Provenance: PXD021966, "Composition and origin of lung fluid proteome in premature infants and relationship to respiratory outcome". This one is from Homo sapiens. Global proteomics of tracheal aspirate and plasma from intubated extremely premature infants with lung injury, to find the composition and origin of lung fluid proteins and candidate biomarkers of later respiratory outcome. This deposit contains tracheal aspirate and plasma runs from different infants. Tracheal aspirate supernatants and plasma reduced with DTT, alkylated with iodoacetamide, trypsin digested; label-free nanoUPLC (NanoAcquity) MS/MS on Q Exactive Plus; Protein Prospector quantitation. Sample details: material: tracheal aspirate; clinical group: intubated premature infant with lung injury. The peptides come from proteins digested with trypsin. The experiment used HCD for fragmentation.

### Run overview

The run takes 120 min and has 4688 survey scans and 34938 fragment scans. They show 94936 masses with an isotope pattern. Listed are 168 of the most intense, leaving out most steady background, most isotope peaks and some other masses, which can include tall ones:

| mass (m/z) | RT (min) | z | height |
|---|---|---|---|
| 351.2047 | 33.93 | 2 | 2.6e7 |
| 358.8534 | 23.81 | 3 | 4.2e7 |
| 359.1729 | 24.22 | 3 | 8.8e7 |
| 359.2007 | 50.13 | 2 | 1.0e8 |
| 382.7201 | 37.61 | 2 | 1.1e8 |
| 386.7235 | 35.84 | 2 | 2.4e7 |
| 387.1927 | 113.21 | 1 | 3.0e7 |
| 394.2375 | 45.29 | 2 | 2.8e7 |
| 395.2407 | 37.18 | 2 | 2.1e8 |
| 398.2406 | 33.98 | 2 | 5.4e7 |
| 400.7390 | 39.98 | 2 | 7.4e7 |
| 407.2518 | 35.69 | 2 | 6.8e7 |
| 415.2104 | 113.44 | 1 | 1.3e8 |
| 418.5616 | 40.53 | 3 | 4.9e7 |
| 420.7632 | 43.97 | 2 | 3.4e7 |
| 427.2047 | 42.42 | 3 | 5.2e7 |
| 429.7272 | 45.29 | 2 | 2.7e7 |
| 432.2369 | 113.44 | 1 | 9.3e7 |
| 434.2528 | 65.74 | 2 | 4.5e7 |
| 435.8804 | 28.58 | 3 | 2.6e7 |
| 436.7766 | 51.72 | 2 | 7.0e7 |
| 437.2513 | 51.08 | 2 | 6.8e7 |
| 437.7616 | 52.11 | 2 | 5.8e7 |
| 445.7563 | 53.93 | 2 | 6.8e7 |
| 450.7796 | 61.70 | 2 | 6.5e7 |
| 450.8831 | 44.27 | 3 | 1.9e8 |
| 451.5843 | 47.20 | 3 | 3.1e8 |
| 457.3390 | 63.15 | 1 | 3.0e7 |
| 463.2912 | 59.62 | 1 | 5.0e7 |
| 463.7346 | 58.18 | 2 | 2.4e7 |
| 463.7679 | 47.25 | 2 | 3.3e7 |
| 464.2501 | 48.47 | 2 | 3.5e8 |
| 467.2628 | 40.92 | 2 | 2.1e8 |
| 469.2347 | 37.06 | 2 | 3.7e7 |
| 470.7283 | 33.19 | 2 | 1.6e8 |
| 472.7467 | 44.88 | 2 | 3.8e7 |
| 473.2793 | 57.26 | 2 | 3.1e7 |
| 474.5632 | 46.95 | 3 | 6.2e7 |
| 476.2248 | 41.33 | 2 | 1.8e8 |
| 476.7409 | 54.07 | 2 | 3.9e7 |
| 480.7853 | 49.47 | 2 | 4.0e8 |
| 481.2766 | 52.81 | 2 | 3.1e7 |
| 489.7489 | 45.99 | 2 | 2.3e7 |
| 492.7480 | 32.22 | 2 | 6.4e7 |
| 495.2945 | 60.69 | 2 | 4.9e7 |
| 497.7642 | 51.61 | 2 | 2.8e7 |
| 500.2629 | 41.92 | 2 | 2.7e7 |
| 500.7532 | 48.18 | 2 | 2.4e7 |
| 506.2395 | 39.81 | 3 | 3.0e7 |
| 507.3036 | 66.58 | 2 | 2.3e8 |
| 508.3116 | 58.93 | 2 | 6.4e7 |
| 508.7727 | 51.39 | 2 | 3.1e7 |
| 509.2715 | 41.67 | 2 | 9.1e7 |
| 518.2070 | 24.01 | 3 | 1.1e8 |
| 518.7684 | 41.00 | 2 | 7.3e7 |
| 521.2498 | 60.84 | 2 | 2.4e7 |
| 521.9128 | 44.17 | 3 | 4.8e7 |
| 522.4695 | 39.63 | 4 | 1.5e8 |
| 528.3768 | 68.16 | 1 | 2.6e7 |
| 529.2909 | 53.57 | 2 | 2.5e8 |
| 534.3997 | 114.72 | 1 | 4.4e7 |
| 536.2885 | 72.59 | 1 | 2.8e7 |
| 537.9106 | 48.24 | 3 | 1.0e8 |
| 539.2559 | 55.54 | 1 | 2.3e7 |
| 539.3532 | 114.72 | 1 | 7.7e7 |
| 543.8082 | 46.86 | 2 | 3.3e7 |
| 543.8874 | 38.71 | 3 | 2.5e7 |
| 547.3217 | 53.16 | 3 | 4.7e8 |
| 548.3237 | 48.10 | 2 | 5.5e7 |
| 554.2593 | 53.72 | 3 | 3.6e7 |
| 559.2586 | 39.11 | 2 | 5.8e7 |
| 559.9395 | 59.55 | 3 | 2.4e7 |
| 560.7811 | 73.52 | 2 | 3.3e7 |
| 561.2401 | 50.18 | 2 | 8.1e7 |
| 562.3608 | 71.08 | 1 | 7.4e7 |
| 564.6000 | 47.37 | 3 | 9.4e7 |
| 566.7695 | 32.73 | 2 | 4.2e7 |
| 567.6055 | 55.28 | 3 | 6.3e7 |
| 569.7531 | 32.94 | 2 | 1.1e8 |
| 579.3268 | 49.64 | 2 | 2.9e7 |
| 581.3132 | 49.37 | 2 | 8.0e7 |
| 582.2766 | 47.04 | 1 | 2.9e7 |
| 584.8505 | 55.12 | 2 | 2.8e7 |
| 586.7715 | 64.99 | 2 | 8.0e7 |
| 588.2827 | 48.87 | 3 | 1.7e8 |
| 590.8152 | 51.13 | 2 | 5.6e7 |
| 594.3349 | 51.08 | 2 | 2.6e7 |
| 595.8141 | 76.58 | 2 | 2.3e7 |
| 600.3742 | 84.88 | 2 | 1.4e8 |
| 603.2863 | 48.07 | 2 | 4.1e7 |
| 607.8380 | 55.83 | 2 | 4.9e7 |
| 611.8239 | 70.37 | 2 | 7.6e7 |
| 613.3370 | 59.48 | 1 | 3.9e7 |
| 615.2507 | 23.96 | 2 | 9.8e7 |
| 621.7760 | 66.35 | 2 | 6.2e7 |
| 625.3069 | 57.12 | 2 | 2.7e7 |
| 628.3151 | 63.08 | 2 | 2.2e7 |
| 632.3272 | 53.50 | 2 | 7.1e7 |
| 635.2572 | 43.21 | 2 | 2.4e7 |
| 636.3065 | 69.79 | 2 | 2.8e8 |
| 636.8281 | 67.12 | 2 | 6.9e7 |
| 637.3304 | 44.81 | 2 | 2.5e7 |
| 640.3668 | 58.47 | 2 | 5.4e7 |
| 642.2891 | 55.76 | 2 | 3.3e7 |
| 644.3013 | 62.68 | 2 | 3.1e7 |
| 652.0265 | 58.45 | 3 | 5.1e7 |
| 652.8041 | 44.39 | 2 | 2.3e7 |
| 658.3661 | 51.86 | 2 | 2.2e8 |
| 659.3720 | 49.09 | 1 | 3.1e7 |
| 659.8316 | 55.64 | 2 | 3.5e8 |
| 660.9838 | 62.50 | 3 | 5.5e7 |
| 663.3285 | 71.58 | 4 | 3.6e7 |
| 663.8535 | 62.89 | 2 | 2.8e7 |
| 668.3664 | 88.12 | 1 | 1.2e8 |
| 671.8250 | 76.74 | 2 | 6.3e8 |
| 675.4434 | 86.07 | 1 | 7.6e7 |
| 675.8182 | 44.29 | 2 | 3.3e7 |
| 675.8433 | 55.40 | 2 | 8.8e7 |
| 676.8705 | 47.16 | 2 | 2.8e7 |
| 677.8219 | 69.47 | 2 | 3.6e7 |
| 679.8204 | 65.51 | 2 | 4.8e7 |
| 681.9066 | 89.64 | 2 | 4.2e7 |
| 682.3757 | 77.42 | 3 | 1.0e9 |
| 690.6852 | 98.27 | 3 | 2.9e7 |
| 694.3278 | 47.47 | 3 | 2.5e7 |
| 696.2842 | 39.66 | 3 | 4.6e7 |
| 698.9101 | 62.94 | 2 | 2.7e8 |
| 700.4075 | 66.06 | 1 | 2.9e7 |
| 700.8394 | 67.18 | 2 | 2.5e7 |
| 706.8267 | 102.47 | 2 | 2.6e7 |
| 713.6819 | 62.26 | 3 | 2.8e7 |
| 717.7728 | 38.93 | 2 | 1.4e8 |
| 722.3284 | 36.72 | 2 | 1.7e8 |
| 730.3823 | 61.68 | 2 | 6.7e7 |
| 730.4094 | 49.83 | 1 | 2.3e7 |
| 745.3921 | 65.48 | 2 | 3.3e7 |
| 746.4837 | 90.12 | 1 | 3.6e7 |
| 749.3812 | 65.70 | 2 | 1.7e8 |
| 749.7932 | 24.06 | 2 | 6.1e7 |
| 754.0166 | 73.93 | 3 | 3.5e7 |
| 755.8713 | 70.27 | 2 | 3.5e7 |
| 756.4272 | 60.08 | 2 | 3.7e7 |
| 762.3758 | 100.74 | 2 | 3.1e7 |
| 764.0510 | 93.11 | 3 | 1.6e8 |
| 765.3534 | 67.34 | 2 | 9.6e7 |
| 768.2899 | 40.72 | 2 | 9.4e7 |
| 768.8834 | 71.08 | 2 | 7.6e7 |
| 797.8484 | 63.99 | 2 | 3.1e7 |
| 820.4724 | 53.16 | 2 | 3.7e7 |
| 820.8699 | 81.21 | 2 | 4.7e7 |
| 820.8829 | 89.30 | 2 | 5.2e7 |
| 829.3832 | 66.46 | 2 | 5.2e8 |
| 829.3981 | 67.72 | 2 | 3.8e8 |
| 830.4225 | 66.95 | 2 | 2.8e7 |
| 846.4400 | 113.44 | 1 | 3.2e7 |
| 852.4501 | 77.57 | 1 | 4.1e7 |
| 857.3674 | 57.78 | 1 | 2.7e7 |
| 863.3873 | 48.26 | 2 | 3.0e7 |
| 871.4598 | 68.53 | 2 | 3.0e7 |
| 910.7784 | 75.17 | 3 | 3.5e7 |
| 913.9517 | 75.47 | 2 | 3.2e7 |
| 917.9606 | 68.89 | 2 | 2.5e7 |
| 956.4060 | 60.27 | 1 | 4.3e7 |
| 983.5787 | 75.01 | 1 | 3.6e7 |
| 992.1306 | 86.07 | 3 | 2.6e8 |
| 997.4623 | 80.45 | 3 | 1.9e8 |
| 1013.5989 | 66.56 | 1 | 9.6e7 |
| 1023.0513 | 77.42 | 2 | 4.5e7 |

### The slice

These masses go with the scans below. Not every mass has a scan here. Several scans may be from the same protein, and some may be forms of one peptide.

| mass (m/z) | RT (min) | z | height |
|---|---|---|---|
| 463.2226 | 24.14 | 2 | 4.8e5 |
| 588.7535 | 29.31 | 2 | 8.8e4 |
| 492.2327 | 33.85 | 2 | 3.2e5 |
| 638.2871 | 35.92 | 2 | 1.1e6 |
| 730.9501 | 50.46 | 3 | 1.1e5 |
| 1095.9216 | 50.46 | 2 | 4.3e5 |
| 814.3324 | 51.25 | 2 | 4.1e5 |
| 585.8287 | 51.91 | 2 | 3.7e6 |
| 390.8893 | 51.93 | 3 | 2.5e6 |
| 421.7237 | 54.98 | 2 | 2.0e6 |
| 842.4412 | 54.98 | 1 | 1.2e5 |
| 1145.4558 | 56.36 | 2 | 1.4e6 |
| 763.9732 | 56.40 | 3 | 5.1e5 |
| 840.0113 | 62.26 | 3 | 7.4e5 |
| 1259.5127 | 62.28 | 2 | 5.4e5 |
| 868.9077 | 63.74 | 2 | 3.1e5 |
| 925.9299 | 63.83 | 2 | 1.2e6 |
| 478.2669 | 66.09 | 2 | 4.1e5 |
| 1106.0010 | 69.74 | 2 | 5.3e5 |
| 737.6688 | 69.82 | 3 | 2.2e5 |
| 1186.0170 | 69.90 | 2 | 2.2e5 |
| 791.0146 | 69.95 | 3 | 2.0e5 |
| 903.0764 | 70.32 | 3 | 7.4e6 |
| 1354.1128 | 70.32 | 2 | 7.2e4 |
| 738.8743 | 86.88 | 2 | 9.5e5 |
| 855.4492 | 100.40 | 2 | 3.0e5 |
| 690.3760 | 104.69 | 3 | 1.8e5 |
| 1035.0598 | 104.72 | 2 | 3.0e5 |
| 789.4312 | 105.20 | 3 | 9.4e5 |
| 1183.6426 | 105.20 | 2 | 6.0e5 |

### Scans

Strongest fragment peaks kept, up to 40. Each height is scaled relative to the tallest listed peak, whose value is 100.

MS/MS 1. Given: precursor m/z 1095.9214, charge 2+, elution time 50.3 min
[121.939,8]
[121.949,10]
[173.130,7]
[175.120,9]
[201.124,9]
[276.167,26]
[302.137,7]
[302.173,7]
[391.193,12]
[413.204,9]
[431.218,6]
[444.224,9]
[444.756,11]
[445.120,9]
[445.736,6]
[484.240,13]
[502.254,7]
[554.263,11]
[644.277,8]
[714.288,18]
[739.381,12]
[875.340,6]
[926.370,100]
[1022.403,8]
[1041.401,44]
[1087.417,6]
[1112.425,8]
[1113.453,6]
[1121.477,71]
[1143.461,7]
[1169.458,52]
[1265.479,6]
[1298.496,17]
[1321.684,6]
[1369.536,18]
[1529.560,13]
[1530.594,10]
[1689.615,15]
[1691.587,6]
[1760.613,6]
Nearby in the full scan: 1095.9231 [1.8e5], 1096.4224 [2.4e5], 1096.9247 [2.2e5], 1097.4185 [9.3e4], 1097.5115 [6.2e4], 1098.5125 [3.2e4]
Identified fragments:
y1 +R 175.120
y2 +T 276.167
y3 +D 391.193
y4 +Y 554.263
y5 +C[+57.0215] 714.288
y7 +PD 926.370
y8 +D 1041.401
y9 +A 1112.425
y10 +G 1169.458
y11 +E 1298.496
y12 +A 1369.536
y13 +C[+57.0215] 1529.560
y14 +C[+57.0215] 1689.615
y15 +A 1760.613
b2 +SL 201.124
b3 +T 302.173
b4 +E 431.218
b5 +A 502.254
b9 1022.403
b12 +GAD 1265.479
b4-H2O 413.204
b5-H2O 484.240
b6-H2O 644.277
b8-H2O 875.340
a2 173.130
parent-NH3 2+ 1087.417
internal TEA 302.137
Candidates, best first:
1) SLTEAC[+57.0215]C[+57.0215]AEGADPDC[+57.0215]YDTR [almost certain, 99%]
Protein: Vitamin D-binding protein (GC, P02774)

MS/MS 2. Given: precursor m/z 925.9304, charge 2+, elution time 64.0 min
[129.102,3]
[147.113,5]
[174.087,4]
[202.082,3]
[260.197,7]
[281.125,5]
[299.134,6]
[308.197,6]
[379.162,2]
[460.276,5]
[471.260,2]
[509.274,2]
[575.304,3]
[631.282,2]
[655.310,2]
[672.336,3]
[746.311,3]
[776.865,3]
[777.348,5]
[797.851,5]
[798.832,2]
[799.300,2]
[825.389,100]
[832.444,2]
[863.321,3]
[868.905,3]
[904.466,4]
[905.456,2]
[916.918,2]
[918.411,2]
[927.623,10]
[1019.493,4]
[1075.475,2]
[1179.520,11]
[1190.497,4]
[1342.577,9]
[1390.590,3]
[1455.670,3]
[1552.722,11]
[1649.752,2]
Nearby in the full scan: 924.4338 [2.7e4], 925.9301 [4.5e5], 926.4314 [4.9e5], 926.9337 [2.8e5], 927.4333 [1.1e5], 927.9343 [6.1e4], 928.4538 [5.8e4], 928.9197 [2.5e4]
Identified fragments:
y1 +K 147.113
y2 +L 260.197
y4 +AE 460.276
y5 +D 575.304
y8 +SEI 904.466
y9 +D 1019.493
y10 +C[+57.0215] 1179.520
y11 +Y 1342.577
y12 +L 1455.670
y13 +P 1552.722
y13 2+ 776.865
y14 2+ +P 825.389
y15 2+ +S 868.905
b2 +NS 202.082
b3 +P 299.134
b5 +PL 509.274
b6 +Y 672.336
y1-H2O 129.102
b3-H2O 281.125
b4-NH3 379.162
b6-NH3 655.310
a2 174.087
parent-H2O 2+ 916.918
internal PPL 308.197
internal PPLY 471.260
Candidates, best first:
1) NSPPLYC[+57.0215]DSEIDAELK [almost certain, 99%]
Protein: Vitamin D-binding protein (GC, P02774)

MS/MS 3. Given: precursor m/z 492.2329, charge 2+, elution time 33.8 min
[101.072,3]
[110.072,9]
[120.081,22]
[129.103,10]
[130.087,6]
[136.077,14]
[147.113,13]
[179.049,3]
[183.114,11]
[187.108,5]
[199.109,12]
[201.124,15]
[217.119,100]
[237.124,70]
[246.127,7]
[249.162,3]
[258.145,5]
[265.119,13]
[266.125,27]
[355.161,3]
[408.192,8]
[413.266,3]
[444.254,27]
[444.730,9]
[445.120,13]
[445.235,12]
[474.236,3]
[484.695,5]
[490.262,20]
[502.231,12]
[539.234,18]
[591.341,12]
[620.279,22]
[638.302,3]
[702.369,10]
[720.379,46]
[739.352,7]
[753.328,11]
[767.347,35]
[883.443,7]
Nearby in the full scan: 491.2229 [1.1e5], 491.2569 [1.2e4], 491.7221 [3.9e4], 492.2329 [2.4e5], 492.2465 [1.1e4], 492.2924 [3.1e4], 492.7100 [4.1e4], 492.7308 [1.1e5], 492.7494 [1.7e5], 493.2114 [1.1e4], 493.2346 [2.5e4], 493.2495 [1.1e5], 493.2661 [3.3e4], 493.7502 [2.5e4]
Identified fragments:
y2 +PT 217.119
b2 +HQ 266.125
b5 +PQE 620.279
b6 +F 767.347
y2-H2O 199.109
a6 739.352
internal PQE 355.161
internal PQEF 502.231
imm. Q 101.072
imm. H 110.072
imm. F 120.081
Candidates, best first:
1) HQPQEFPT [less likely, 35%]
2) none of these [more likely than not, 65%]
Protein: Vitamin D-binding protein (GC, P02774), if the peptide is right

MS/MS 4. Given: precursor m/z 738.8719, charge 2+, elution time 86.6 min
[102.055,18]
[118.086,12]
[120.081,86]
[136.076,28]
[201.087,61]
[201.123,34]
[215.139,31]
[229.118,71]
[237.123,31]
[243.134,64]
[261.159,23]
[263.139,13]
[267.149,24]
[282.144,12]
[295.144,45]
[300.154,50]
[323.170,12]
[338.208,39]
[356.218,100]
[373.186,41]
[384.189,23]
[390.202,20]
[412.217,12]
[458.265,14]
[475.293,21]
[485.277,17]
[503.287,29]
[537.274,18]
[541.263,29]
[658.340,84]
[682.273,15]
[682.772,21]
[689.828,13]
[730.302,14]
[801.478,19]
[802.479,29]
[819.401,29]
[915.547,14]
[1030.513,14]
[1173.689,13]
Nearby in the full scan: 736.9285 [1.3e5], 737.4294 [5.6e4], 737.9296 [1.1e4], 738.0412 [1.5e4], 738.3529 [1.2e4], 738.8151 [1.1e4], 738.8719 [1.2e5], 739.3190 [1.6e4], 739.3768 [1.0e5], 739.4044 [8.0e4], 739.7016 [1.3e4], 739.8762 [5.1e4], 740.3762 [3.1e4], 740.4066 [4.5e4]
Identified fragments:
y1 +V 118.086
y7 658.340
y10 +PFQ 1030.513
b2 +EA 201.087
b3 +V 300.154
b7 819.401
y2-H2O 229.118
b3-H2O 282.144
a1 102.055
internal PFQ 373.186
internal PGSVA 412.217
internal PGSVAE 541.263
imm. F 120.081
Candidates, best first:
1) EAVFPFQPGSVAEV [highly likely, 85%]
2) none of these [less likely, 15%]
Protein: Galectin-1 (LGALS1, P09382)

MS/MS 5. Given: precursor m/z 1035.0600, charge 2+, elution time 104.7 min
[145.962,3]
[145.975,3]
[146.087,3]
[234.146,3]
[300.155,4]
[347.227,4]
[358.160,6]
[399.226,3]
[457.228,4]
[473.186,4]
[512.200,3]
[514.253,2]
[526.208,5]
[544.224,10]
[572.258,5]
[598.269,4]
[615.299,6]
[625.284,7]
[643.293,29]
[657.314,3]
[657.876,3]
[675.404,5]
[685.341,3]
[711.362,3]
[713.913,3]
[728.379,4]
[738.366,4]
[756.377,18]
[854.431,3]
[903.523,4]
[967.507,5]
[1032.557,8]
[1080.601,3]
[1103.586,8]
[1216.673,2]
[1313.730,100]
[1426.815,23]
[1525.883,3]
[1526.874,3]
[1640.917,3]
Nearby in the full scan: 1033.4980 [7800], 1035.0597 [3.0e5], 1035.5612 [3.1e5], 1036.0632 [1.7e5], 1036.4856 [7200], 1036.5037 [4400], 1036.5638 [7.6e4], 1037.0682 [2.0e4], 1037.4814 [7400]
Identified fragments:
y2 +SK 234.146
y3 +L 347.227
y6 +TNI 675.404
y8 +DI 903.523
y9 +E 1032.557
y10 +A 1103.586
y11 +L 1216.673
y12 +P 1313.730
y13 +L 1426.815
y13 2+ 713.913
y14 +V 1525.883
y15 +D 1640.917
b3 +ADL 300.155
b5 +ED 544.224
b6 +V 643.293
b7 +L 756.377
b5-H2O 526.208
b6-H2O 625.284
b7-H2O 738.366
a6 615.299
a7 728.379
internal DLE 358.160
internal LEDV 457.228
internal DLED 473.186
y14 isotope 1526.874
Candidates, best first:
1) ADLEDVLPLAEDITNILSK [almost certain, 99%]
Protein: Vitamin D-binding protein (GC, P02774)

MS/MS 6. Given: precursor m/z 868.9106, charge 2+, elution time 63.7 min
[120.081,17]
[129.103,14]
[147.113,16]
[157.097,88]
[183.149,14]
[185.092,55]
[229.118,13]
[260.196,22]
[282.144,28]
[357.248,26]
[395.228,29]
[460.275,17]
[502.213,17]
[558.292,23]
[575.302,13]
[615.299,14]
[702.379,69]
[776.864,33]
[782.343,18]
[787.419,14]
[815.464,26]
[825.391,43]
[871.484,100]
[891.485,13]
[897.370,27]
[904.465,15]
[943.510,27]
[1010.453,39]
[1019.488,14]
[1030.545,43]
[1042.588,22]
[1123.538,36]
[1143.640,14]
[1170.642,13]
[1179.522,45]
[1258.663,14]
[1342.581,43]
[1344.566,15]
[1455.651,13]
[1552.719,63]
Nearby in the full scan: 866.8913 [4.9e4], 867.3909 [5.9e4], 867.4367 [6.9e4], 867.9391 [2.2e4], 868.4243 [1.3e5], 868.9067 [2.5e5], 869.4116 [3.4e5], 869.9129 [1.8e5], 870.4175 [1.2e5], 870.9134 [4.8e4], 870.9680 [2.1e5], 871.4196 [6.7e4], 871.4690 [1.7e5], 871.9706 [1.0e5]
Against scan 2, the neutral mass is about 114.04 Da lighter. The peaks in common include that scan's y5, y8, y9, y10, y11, y13, y13 2+ and y14 2+. Moved by the same mass: that scan's b3 to 185.092 (b2 here), b5 to 395.228 (b4 here), b6 to 558.292 (b5 here).
Identified fragments:
y1 +K 147.113
y2 +L 260.196
y4 +AE 460.275
y5 +D 575.302
y8 +SEI 904.465
y9 +D 1019.488
y10 +C[+57.0215] 1179.522
y11 +Y 1342.581
y13 +PL 1552.719
y13 2+ 776.864
y14 2+ +P 825.391
b2 +SP 185.092
b3 +P 282.144
b4 +L 395.228
b5 +Y 558.292
y1-H2O 129.103
a2 157.097
internal ID 229.118
Candidates, best first:
1) SPPLYC[+57.0215]DSEIDAELK [almost certain, 99%]
Protein: Vitamin D-binding protein (GC, P02774)

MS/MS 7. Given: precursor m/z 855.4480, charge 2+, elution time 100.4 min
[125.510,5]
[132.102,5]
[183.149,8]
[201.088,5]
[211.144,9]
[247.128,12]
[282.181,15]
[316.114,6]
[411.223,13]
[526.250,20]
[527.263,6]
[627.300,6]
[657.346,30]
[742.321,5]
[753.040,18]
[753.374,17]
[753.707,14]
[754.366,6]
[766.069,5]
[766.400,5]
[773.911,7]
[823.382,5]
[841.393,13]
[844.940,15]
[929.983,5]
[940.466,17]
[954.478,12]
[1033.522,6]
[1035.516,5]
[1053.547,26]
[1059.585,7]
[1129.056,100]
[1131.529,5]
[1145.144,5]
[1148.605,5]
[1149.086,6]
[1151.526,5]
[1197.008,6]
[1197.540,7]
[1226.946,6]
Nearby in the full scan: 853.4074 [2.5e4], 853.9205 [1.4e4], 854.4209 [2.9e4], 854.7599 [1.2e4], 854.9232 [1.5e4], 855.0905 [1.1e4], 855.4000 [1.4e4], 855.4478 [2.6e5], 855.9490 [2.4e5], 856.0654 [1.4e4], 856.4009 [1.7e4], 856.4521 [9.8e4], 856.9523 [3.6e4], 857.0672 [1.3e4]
Identified fragments:
y1 +I 132.102
y2 +D 247.128
y6 657.346
b8 841.393
b9 +V 940.466
b10 +L 1053.547
b8-H2O 823.382
internal PLA 282.181
internal AED 316.114
internal PLAE 411.223
internal PLAED 526.250
internal PTADLE 627.300
Candidates, best first:
1) VPTADLEDVLPLAEDI [highly likely, 90%]
Protein: Vitamin D-binding protein (GC, P02774)

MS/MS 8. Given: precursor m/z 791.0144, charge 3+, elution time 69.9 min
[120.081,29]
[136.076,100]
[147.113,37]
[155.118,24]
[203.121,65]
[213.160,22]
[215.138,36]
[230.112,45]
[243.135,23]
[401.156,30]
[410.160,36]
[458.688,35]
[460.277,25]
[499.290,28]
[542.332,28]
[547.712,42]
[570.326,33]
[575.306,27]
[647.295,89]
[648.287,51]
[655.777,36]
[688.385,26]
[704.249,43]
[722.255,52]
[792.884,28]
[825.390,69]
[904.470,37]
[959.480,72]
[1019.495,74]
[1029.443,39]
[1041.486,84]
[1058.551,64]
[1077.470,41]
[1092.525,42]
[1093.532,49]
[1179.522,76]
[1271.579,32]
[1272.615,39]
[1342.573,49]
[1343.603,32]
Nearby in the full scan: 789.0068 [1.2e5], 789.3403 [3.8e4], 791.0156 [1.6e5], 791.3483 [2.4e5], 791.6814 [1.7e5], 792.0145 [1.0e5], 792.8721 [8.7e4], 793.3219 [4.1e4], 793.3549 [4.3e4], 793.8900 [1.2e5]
Against scan 2, this peptide measures about 520.18 Da heavier. Recurring here: that scan's y1, y4, y5, y8, y9, y10, y11 and y14 2+. Shifted by that mass: that scan's b2 to 722.255 (b6 here), b5 to 1029.443 (b9 here).
Identified fragments:
y1 +K 147.113
y4 +AEL 460.277
y5 +D 575.306
y6 +I 688.385
y8 +SE 904.470
y9 +D 1019.495
y10 +C[+57.0215] 1179.522
y11 +Y 1342.573
y14 2+ +PPL 825.390
b6 722.255
b9 +PPL 1029.443
b6-H2O 704.249
imm. Y 136.076
Candidates, best first:
1) C[+57.0215]C[+57.0215]SINSPPLYC[+57.0215]DSEIDAELK [highly likely, 90%]
Protein: Vitamin D-binding protein (GC, P02774)

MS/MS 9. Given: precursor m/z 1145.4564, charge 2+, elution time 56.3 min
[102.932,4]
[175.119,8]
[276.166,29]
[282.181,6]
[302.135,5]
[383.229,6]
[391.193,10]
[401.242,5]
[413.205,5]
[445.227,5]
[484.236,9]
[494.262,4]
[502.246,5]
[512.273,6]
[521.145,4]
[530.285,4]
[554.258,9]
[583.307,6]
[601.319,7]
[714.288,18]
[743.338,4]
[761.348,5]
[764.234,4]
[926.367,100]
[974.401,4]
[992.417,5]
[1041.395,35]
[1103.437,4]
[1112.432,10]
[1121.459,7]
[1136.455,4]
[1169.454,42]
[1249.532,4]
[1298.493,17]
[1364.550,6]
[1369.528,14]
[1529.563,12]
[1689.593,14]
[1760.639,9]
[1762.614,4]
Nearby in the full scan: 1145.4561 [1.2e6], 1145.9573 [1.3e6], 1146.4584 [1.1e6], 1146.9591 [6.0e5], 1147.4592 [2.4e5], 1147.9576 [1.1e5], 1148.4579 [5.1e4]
Against scan 1, the neutral mass is about 99.07 Da heavier. Recurring here: scan 1's y8, y9, y10, y11, y12, y13, y14 and y15. Moved by the same mass: scan 1's b3 to 401.242 (b4 here), b4 to 530.285 (b5 here), b5 to 601.319 (b6 here), b9 to 1121.459 (b10 here), b12 to 1364.550 (b13 here).
Identified fragments:
y1 +R 175.119
y2 +T 276.166
y3 +D 391.193
y4 +Y 554.258
y5 +C[+57.0215] 714.288
y7 +PD 926.367
y8 +D 1041.395
y9 +A 1112.432
y10 +G 1169.454
y11 +E 1298.493
y12 +A 1369.528
y13 +C[+57.0215] 1529.563
y14 +C[+57.0215] 1689.593
y15 +A 1760.639
b4 401.242
b5 +E 530.285
b6 +A 601.319
b7 +C[+57.0215] 761.348
b9 +C[+57.0215]A 992.417
b10 +E 1121.459
b13 +GAD 1364.550
b3-H2O 282.181
b4-H2O 383.229
b5-H2O 512.273
b6-H2O 583.307
b7-H2O 743.338
b9-H2O 974.401
parent-H2O 2+ 1136.455
internal TEA 302.135
internal EAC[+57.0215]C[+57.0215] 521.145
Candidates, best first:
1) VSLTEAC[+57.0215]C[+57.0215]AEGADPDC[+57.0215]YDTR [almost certain, 99%]
Protein: Vitamin D-binding protein (GC, P02774)

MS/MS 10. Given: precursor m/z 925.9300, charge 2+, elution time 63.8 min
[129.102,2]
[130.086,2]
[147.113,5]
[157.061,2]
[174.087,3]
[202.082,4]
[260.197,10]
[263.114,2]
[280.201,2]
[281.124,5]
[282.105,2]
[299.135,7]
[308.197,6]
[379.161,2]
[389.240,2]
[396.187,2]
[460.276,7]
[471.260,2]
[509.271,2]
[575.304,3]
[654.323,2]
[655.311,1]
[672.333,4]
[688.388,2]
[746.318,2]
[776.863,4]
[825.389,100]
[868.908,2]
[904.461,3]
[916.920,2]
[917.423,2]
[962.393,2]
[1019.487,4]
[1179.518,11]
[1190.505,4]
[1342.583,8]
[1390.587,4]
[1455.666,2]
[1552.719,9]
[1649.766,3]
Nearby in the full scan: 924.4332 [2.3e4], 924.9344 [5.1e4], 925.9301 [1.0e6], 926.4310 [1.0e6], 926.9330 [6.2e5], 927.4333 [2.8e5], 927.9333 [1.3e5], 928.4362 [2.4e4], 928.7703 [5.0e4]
The same precursor as scan 2 and at about the same time. Shared peaks include that scan's y9, y10, y11, y12, y13, y13 2+, y14 2+ and y15 2+.
Identified fragments:
y1 +K 147.113
y2 +L 260.197
y3 +E 389.240
y4 +A 460.276
y5 +D 575.304
y6 +I 688.388
y8 +SE 904.461
y9 +D 1019.487
y10 +C[+57.0215] 1179.518
y11 +Y 1342.583
y12 +L 1455.666
y13 +P 1552.719
y13 2+ 776.863
y14 +P 1649.766
y14 2+ 825.389
y15 2+ +S 868.908
b2 +NS 202.082
b3 +P 299.135
b4 +P 396.187
b5 +L 509.271
b6 +Y 672.333
y1-H2O 129.102
y1-NH3 130.086
b3-H2O 281.124
b3-NH3 282.105
b4-NH3 379.161
b6-H2O 654.323
b6-NH3 655.311
a2 174.087
parent-H2O 2+ 916.920
internal PPL 308.197
internal PPLY 471.260
internal PPLYC[+57.0215]D 746.318
parent-H2O 2+ isotope 917.423
Candidates, best first:
1) NSPPLYC[+57.0215]DSEIDAELK [almost certain, 99%]
Protein: Vitamin D-binding protein (GC, P02774)

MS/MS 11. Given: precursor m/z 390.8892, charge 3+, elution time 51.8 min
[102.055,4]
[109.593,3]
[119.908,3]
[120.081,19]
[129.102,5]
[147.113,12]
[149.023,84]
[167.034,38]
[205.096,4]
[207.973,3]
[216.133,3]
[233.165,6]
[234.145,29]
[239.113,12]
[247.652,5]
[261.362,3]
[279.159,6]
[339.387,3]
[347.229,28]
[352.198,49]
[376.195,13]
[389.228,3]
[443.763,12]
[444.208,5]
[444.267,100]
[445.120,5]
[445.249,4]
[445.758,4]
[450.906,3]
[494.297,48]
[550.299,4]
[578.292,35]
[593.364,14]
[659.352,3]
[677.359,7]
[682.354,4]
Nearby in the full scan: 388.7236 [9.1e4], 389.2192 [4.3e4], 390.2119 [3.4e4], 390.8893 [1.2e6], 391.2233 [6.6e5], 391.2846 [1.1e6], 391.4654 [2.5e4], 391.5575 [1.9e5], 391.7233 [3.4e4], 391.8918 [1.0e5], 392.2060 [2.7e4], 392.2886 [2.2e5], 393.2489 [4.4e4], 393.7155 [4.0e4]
Identified fragments:
y1 +K 147.113
y2 +S 234.145
y3 +L 347.229
y4 +F 494.297
y4 2+ 247.652
y5 +V 593.364
b2 +TH 239.113
b3 +L 352.198
b5 +PE 578.292
b6 +V 677.359
y1-H2O 129.102
y2-H2O 216.133
b6-H2O 659.352
a5 550.299
imm. E 102.055
imm. F 120.081
Candidates, best first:
1) THLPEVFLSK [almost certain, 99%]
Protein: Vitamin D-binding protein (GC, P02774)

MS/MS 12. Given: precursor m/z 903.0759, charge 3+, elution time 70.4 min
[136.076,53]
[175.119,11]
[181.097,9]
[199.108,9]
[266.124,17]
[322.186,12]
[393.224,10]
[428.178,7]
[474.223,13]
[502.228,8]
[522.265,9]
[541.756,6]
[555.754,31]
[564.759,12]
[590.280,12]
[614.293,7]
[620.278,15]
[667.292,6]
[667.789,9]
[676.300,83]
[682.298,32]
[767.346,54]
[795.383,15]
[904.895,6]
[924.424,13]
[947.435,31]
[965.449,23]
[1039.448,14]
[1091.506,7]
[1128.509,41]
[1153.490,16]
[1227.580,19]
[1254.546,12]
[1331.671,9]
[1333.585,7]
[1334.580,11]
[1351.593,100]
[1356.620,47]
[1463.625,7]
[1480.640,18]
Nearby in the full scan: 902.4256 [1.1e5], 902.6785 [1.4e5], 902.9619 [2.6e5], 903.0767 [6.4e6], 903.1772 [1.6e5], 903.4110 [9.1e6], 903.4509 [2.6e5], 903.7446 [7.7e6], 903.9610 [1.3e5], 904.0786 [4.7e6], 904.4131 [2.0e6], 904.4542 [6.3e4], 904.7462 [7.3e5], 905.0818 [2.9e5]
Identified fragments:
y1 +R 175.119
y2 +F 322.186
y3 +A 393.224
y4 +E 522.265
y5 +C[+57.0215] 682.298
y6 +I 795.383
y7 +E 924.424
y8 +D 1039.448
y9 +N 1153.490
y10 +T 1254.546
y11 +P 1351.593
y11 2+ 676.300
y12 +E 1480.640
b2 +HQ 266.124
b5 +PQE 620.278
b6 +F 767.346
b8 +PT 965.449
b9 +Y 1128.509
b9 2+ 564.759
b10 +V 1227.580
b10 2+ 614.293
b11 +E 1356.620
y11-H2O 1333.585
y11-H2O 2+ 667.292
y11-NH3 2+ 667.789
b8-H2O 947.435
b8-H2O 2+ 474.223
b9-H2O 2+ 555.754
internal PT-H2O 181.097
internal PT 199.108
internal PTND 428.178
internal PQEF 502.228
internal PTYVE 590.280
imm. Y 136.076
Candidates, best first:
1) HQPQEFPTYVEPTNDEIC[+57.0215]EAFR [almost certain, 99%]
Protein: Vitamin D-binding protein (GC, P02774)

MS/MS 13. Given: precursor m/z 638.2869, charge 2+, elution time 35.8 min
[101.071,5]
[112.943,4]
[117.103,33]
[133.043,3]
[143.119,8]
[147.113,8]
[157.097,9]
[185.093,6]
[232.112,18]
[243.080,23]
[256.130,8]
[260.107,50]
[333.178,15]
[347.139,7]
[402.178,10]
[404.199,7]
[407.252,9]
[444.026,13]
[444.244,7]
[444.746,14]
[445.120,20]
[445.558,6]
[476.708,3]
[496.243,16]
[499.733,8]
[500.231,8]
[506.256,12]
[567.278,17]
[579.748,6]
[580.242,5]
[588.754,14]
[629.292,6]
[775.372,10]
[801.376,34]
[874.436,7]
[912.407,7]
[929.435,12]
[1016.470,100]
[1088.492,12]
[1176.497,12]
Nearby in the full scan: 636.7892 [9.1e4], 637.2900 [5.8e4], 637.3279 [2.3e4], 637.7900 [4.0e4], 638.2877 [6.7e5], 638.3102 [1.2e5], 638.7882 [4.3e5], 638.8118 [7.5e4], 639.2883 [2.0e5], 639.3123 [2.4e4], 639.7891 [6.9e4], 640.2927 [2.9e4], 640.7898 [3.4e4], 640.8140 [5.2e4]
Identified fragments:
y1 +K 147.113
y3 +GE 333.178
y4 +Y 496.243
y5 +A 567.278
y7 +YA 801.376
y8 +Q 929.435
y9 +S 1016.470
y10 +C[+57.0215] 1176.497
y10 2+ 588.754
b2 +VC[+57.0215] 260.107
b3 +S 347.139
y8-NH3 912.407
y9-H2O 2+ 499.733
y9-NH3 2+ 500.231
y10-H2O 2+ 579.748
y10-NH3 2+ 580.242
a2 232.112
imm. Q 101.071
imm. C(cam) 133.043
Candidates, best first:
1) VC[+57.0215]SQYAAYGEK [almost certain, 99%]
Protein: Vitamin D-binding protein (GC, P02774)

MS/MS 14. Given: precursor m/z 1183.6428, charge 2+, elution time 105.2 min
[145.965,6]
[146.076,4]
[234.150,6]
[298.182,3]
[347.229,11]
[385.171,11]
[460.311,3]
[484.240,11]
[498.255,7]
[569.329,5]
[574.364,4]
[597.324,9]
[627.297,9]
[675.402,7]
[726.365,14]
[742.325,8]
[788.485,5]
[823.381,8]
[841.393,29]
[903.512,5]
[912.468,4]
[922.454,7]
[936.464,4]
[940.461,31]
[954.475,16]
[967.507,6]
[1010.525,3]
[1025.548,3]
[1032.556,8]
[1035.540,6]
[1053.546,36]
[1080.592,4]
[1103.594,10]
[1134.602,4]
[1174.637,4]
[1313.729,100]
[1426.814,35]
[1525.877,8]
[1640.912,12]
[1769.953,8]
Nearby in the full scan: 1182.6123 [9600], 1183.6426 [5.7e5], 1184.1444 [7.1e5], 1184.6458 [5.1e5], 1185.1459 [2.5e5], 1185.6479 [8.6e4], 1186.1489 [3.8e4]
Compared with scan 5, this peptide measures about 297.17 Da heavier. The peaks in common include scan 5's y6, y8, y9, y10, y12, y13, y14 and y15. Shifted by that mass: scan 5's b3 to 597.324 (b6 here), b5 to 841.393 (b8 here), b6 to 940.461 (b9 here), b7 to 1053.546 (b10 here).
Identified fragments:
y3 +LSK 347.229
y4 +I 460.311
y6 +TN 675.402
y7 +I 788.485
y8 +D 903.512
y9 +E 1032.556
y10 +A 1103.594
y12 +PL 1313.729
y13 +L 1426.814
y14 +V 1525.877
y15 +D 1640.912
y16 +E 1769.953
b5 484.240
b6 +L 597.324
b7 +E 726.365
b8 +D 841.393
b9 +V 940.461
b10 +L 1053.546
b8-H2O 823.381
b9-H2O 922.454
b10-H2O 1035.540
a6 569.329
a9 912.468
a10 1025.548
parent-H2O 2+ 1174.637
internal PTAD 385.171
internal PTADL 498.255
internal PTADLE 627.297
Candidates, best first:
1) VPTADLEDVLPLAEDITNILSK [almost certain, 99%]
Protein: Vitamin D-binding protein (GC, P02774)

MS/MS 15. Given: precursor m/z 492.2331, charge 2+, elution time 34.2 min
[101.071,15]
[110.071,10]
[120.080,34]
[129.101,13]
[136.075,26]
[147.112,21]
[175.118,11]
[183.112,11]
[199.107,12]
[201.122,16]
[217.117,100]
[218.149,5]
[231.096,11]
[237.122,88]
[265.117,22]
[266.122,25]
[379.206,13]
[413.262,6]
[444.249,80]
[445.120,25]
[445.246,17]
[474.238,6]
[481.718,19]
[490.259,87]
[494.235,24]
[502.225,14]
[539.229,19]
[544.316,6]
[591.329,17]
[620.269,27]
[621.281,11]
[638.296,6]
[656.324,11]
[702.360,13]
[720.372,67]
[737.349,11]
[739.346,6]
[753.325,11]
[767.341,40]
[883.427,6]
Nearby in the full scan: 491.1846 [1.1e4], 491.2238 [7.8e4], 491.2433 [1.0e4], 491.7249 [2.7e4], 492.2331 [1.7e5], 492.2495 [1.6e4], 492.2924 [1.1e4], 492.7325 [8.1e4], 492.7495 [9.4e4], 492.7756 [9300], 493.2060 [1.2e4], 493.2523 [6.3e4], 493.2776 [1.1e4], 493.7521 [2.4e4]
Against scan 12, this peptide measures about 1723.75 Da lighter. The peaks in common include scan 12's b2, b5 and b6.
Identified fragments:
y2 +PT 217.117
y5 +QEF 621.281
b2 +HQ 266.122
b5 +PQE 620.269
b6 +F 767.341
y2-H2O 199.107
a6 739.346
internal PQEF 502.225
imm. Q 101.071
imm. H 110.071
imm. F 120.080
Candidates, best first:
1) HQPQEFPT [highly likely, 95%]
Protein: Vitamin D-binding protein (GC, P02774)

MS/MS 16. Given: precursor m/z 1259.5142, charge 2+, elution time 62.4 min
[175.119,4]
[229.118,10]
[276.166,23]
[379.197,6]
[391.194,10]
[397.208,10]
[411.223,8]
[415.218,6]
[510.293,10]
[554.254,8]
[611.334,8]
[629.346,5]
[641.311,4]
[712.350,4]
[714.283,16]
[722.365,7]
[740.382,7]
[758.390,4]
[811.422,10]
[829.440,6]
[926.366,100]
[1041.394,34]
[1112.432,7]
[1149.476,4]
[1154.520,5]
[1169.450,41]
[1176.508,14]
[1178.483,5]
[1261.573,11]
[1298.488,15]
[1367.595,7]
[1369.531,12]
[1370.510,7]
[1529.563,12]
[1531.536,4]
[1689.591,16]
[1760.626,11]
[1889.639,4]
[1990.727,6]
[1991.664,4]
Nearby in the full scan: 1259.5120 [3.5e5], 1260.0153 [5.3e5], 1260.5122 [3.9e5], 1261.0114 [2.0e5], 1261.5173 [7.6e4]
Compared with scan 9, the neutral mass is about 228.12 Da heavier. Shared peaks include scan 9's y8, y9, y10, y11, y12, y13, y14 and y15. Shifted by that mass: scan 9's b4 to 629.346 (b6 here), b5 to 758.390 (b7 here), b6 to 829.440 (b8 here).
Identified fragments:
y1 +R 175.119
y2 +T 276.166
y3 +D 391.194
y4 +Y 554.254
y5 +C[+57.0215] 714.283
y7 +PD 926.366
y8 +D 1041.394
y9 +A 1112.432
y10 +G 1169.450
y11 +E 1298.488
y12 +A 1369.531
y13 +C[+57.0215] 1529.563
y14 +C[+57.0215] 1689.591
y15 +A 1760.626
y17 +TE 1990.727
b2 +EV 229.118
b4 +VS 415.218
b6 +LT 629.346
b7 +E 758.390
b8 +A 829.440
b10 +C[+57.0215]C[+57.0215] 1149.476
b4-H2O 397.208
b5-H2O 510.293
b6-H2O 611.334
b7-H2O 740.382
b8-H2O 811.422
Candidates, best first:
1) EVVSLTEAC[+57.0215]C[+57.0215]AEGADPDC[+57.0215]YDTR [almost certain, 99%]
Protein: Vitamin D-binding protein (GC, P02774)

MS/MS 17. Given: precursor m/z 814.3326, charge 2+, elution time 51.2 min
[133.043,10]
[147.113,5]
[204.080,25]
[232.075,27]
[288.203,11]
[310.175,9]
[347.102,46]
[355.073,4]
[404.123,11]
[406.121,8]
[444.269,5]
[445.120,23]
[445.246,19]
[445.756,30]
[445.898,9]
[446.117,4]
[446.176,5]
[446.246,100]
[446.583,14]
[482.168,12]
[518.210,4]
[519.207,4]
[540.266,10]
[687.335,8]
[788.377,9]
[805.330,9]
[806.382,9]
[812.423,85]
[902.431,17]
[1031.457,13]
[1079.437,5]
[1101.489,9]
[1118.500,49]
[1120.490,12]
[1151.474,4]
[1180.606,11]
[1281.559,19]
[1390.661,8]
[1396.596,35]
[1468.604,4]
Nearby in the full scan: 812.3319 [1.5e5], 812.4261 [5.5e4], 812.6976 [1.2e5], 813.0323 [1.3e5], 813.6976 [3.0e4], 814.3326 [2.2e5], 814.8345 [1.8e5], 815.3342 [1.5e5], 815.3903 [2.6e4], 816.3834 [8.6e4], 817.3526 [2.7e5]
Identified fragments:
y1 +K 147.113
y2 +Y 310.175
y4 +TE 540.266
y5 +F 687.335
y6 +T 788.377
y7 +N 902.431
y8 +E 1031.457
y9 +S 1118.500
y10 +Y 1281.559
y11 +D 1396.596
b2 +C[+57.0215]A 232.075
b3 +D 347.102
y9-NH3 1101.489
a1 133.043
a2 204.080
parent-H2O 2+ 805.330
Candidates, best first:
1) C[+57.0215]ADYSENTFTEYK [almost certain, 99%]
Protein: Vitamin D-binding protein (GC, P02774)

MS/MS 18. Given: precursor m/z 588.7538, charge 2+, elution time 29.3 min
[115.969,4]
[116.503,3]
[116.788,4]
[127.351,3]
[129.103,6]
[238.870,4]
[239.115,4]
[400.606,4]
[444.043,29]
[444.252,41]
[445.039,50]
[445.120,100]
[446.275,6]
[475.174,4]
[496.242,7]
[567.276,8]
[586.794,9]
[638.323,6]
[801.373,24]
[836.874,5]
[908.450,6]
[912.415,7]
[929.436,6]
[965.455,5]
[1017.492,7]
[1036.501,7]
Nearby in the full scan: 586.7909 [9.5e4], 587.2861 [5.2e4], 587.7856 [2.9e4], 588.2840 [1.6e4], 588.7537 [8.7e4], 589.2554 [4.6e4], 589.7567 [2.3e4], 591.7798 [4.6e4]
Relative to scan 13, the neutral mass is about 99.07 Da lighter. Shared peaks include that scan's y4, y5, y7 and y8.
Identified fragments:
y4 496.242
y5 +A 567.276
y6 +A 638.323
y7 +Y 801.373
y8 +Q 929.436
y1-H2O 129.103
y8-NH3 912.415
Candidates, best first:
1) C[+57.0215]SQYAAYGEK [almost certain, 99%]
Protein: Vitamin D-binding protein (GC, P02774)

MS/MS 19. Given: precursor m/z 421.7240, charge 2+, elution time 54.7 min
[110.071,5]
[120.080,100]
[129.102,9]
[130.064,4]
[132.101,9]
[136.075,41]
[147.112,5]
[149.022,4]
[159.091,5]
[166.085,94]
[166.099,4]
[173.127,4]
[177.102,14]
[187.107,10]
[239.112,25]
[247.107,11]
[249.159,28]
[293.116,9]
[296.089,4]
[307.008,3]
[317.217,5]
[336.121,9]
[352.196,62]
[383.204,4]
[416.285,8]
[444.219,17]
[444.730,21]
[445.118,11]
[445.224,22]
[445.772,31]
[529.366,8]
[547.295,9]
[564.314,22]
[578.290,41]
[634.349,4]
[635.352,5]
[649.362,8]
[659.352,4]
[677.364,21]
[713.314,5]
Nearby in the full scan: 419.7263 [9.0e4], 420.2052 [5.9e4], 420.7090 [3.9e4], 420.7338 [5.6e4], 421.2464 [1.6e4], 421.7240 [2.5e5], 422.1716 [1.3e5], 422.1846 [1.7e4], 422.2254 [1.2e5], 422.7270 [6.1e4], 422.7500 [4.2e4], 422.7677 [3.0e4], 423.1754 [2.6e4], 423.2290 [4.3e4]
Against scan 11, the neutral mass is about 328.21 Da lighter. Shared peaks include that scan's b2, b3, b5 and b6. Moved by the same mass: scan 11's y4 to 166.085 (y1 here).
Identified fragments:
y1 +F 166.085
b2 +TH 239.112
b3 +L 352.196
b5 +PE 578.290
b6 +V 677.364
b6-H2O 659.352
a6 649.362
imm. H 110.071
imm. F 120.080
Candidates, best first:
1) THLPEVF [highly likely, 85%]
2) none of these [less likely, 15%]
Protein: Vitamin D-binding protein (GC, P02774)

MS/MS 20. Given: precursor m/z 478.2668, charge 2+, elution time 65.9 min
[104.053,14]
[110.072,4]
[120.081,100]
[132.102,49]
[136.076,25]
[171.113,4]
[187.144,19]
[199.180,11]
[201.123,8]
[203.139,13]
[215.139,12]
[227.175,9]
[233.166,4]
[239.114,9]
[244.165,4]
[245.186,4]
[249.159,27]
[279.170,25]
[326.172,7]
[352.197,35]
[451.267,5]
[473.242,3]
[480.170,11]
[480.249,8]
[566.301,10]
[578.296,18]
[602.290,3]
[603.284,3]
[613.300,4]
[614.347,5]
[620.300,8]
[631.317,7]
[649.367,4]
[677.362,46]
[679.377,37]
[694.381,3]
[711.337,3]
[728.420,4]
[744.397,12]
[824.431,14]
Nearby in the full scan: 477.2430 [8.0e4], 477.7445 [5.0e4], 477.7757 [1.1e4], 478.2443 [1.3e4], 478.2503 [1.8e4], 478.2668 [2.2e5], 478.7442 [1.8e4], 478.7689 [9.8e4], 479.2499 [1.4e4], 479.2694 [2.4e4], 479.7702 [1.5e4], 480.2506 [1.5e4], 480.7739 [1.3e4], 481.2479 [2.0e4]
Relative to scan 19, the neutral mass is about 113.09 Da heavier. The peaks in common include that scan's b2, b3, b5 and b6. Moved by the same mass: that scan's y1 to 279.170 (y2 here).
Identified fragments:
y1 +L 132.102
y2 +F 279.170
b2 +TH 239.114
b3 +L 352.197
b5 +PE 578.296
b6 +V 677.362
b7 +F 824.431
a6 649.367
internal PEV 326.172
internal PEVF 473.242
imm. H 110.072
imm. F 120.081
Candidates, best first:
1) THLPEVFL [highly likely, 95%]
Protein: Vitamin D-binding protein (GC, P02774)

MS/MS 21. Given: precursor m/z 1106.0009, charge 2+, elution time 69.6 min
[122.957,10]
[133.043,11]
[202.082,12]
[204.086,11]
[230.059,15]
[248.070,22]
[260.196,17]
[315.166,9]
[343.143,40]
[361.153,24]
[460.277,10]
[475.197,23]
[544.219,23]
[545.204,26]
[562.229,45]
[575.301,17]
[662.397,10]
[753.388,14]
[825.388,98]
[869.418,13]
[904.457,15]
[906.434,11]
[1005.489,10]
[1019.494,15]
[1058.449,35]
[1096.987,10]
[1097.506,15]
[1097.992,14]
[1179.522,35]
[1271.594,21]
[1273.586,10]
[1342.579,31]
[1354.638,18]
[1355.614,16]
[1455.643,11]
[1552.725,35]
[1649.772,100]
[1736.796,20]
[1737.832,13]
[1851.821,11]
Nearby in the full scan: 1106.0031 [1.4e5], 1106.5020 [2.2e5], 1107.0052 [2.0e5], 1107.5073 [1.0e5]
Relative to scan 8, the neutral mass is about 160.03 Da lighter. The peaks in common include scan 8's y4, y5, y8, y9, y10, y11 and y14 2+. Shifted by that mass: scan 8's b6 to 562.229 (b5 here), b9 to 869.418 (b8 here).
Identified fragments:
y2 +LK 260.196
y4 +AE 460.277
y5 +D 575.301
y8 +SEI 904.457
y9 +D 1019.494
y10 +C[+57.0215] 1179.522
y11 +Y 1342.579
y12 +L 1455.643
y13 +P 1552.725
y14 +P 1649.772
y14 2+ 825.388
y15 +S 1736.796
b2 +C[+57.0215]S 248.070
b3 +I 361.153
b4 +N 475.197
b5 +S 562.229
b8 +PPL 869.418
b2-H2O 230.059
b3-H2O 343.143
b5-H2O 544.219
b5-NH3 545.204
a1 133.043
parent-H2O 2+ 1096.987
internal NS 202.082
internal SIN 315.166
Candidates, best first:
1) C[+57.0215]SINSPPLYC[+57.0215]DSEIDAELK [almost certain, 99%]
Protein: Vitamin D-binding protein (GC, P02774)

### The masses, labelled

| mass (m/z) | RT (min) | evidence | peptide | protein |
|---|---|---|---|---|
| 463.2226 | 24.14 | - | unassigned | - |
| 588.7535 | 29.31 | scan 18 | C[+57.0215]SQYAAYGEK | GC |
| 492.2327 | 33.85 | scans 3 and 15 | HQPQEFPT | GC |
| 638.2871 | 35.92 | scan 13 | VC[+57.0215]SQYAAYGEK | GC |
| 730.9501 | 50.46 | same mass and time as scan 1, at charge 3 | SLTEAC[+57.0215]C[+57.0215]AEGADPDC[+57.0215]YDTR | GC |
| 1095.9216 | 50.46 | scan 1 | SLTEAC[+57.0215]C[+57.0215]AEGADPDC[+57.0215]YDTR | GC |
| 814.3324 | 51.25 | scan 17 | C[+57.0215]ADYSENTFTEYK | GC |
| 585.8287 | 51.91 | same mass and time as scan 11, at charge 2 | THLPEVFLSK | GC |
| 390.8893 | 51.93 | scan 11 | THLPEVFLSK | GC |
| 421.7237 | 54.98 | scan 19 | THLPEVF | GC |
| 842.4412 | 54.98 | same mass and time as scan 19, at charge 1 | THLPEVF | GC |
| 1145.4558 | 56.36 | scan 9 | VSLTEAC[+57.0215]C[+57.0215]AEGADPDC[+57.0215]YDTR | GC |
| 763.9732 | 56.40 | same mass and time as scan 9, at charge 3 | VSLTEAC[+57.0215]C[+57.0215]AEGADPDC[+57.0215]YDTR | GC |
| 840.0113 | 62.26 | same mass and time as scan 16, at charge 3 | EVVSLTEAC[+57.0215]C[+57.0215]AEGADPDC[+57.0215]YDTR | GC |
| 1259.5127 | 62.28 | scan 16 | EVVSLTEAC[+57.0215]C[+57.0215]AEGADPDC[+57.0215]YDTR | GC |
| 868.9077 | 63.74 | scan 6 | SPPLYC[+57.0215]DSEIDAELK | GC |
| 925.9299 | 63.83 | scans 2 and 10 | NSPPLYC[+57.0215]DSEIDAELK | GC |
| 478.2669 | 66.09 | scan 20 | THLPEVFL | GC |
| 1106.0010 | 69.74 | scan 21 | C[+57.0215]SINSPPLYC[+57.0215]DSEIDAELK | GC |
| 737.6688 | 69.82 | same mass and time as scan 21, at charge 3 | C[+57.0215]SINSPPLYC[+57.0215]DSEIDAELK | GC |
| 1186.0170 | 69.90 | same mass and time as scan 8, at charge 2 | C[+57.0215]C[+57.0215]SINSPPLYC[+57.0215]DSEIDAELK | GC |
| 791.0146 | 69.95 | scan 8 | C[+57.0215]C[+57.0215]SINSPPLYC[+57.0215]DSEIDAELK | GC |
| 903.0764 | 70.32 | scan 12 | HQPQEFPTYVEPTNDEIC[+57.0215]EAFR | GC |
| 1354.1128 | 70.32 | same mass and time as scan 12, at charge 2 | HQPQEFPTYVEPTNDEIC[+57.0215]EAFR | GC |
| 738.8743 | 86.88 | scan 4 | EAVFPFQPGSVAEV | LGALS1 |
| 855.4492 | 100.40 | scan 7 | VPTADLEDVLPLAEDI | GC |
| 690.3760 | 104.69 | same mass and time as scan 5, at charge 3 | ADLEDVLPLAEDITNILSK | GC |
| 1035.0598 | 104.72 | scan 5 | ADLEDVLPLAEDITNILSK | GC |
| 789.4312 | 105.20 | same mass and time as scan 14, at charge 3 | VPTADLEDVLPLAEDITNILSK | GC |
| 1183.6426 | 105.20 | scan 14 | VPTADLEDVLPLAEDITNILSK | GC |

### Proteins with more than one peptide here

- Scans 1, 2, 5, 6, 7, 8, 9, 10, 11, 12, 13, 14, 15, 16, 17, 18, 19, 20 and 21: 18 peptides of Vitamin D-binding protein (GC, P02774). These scans cover residues 66-87, 128-149, 219-229, 243-264, 354-363, 407-419 and 452-471 of its 474 residues. Scan 3 may belong here too.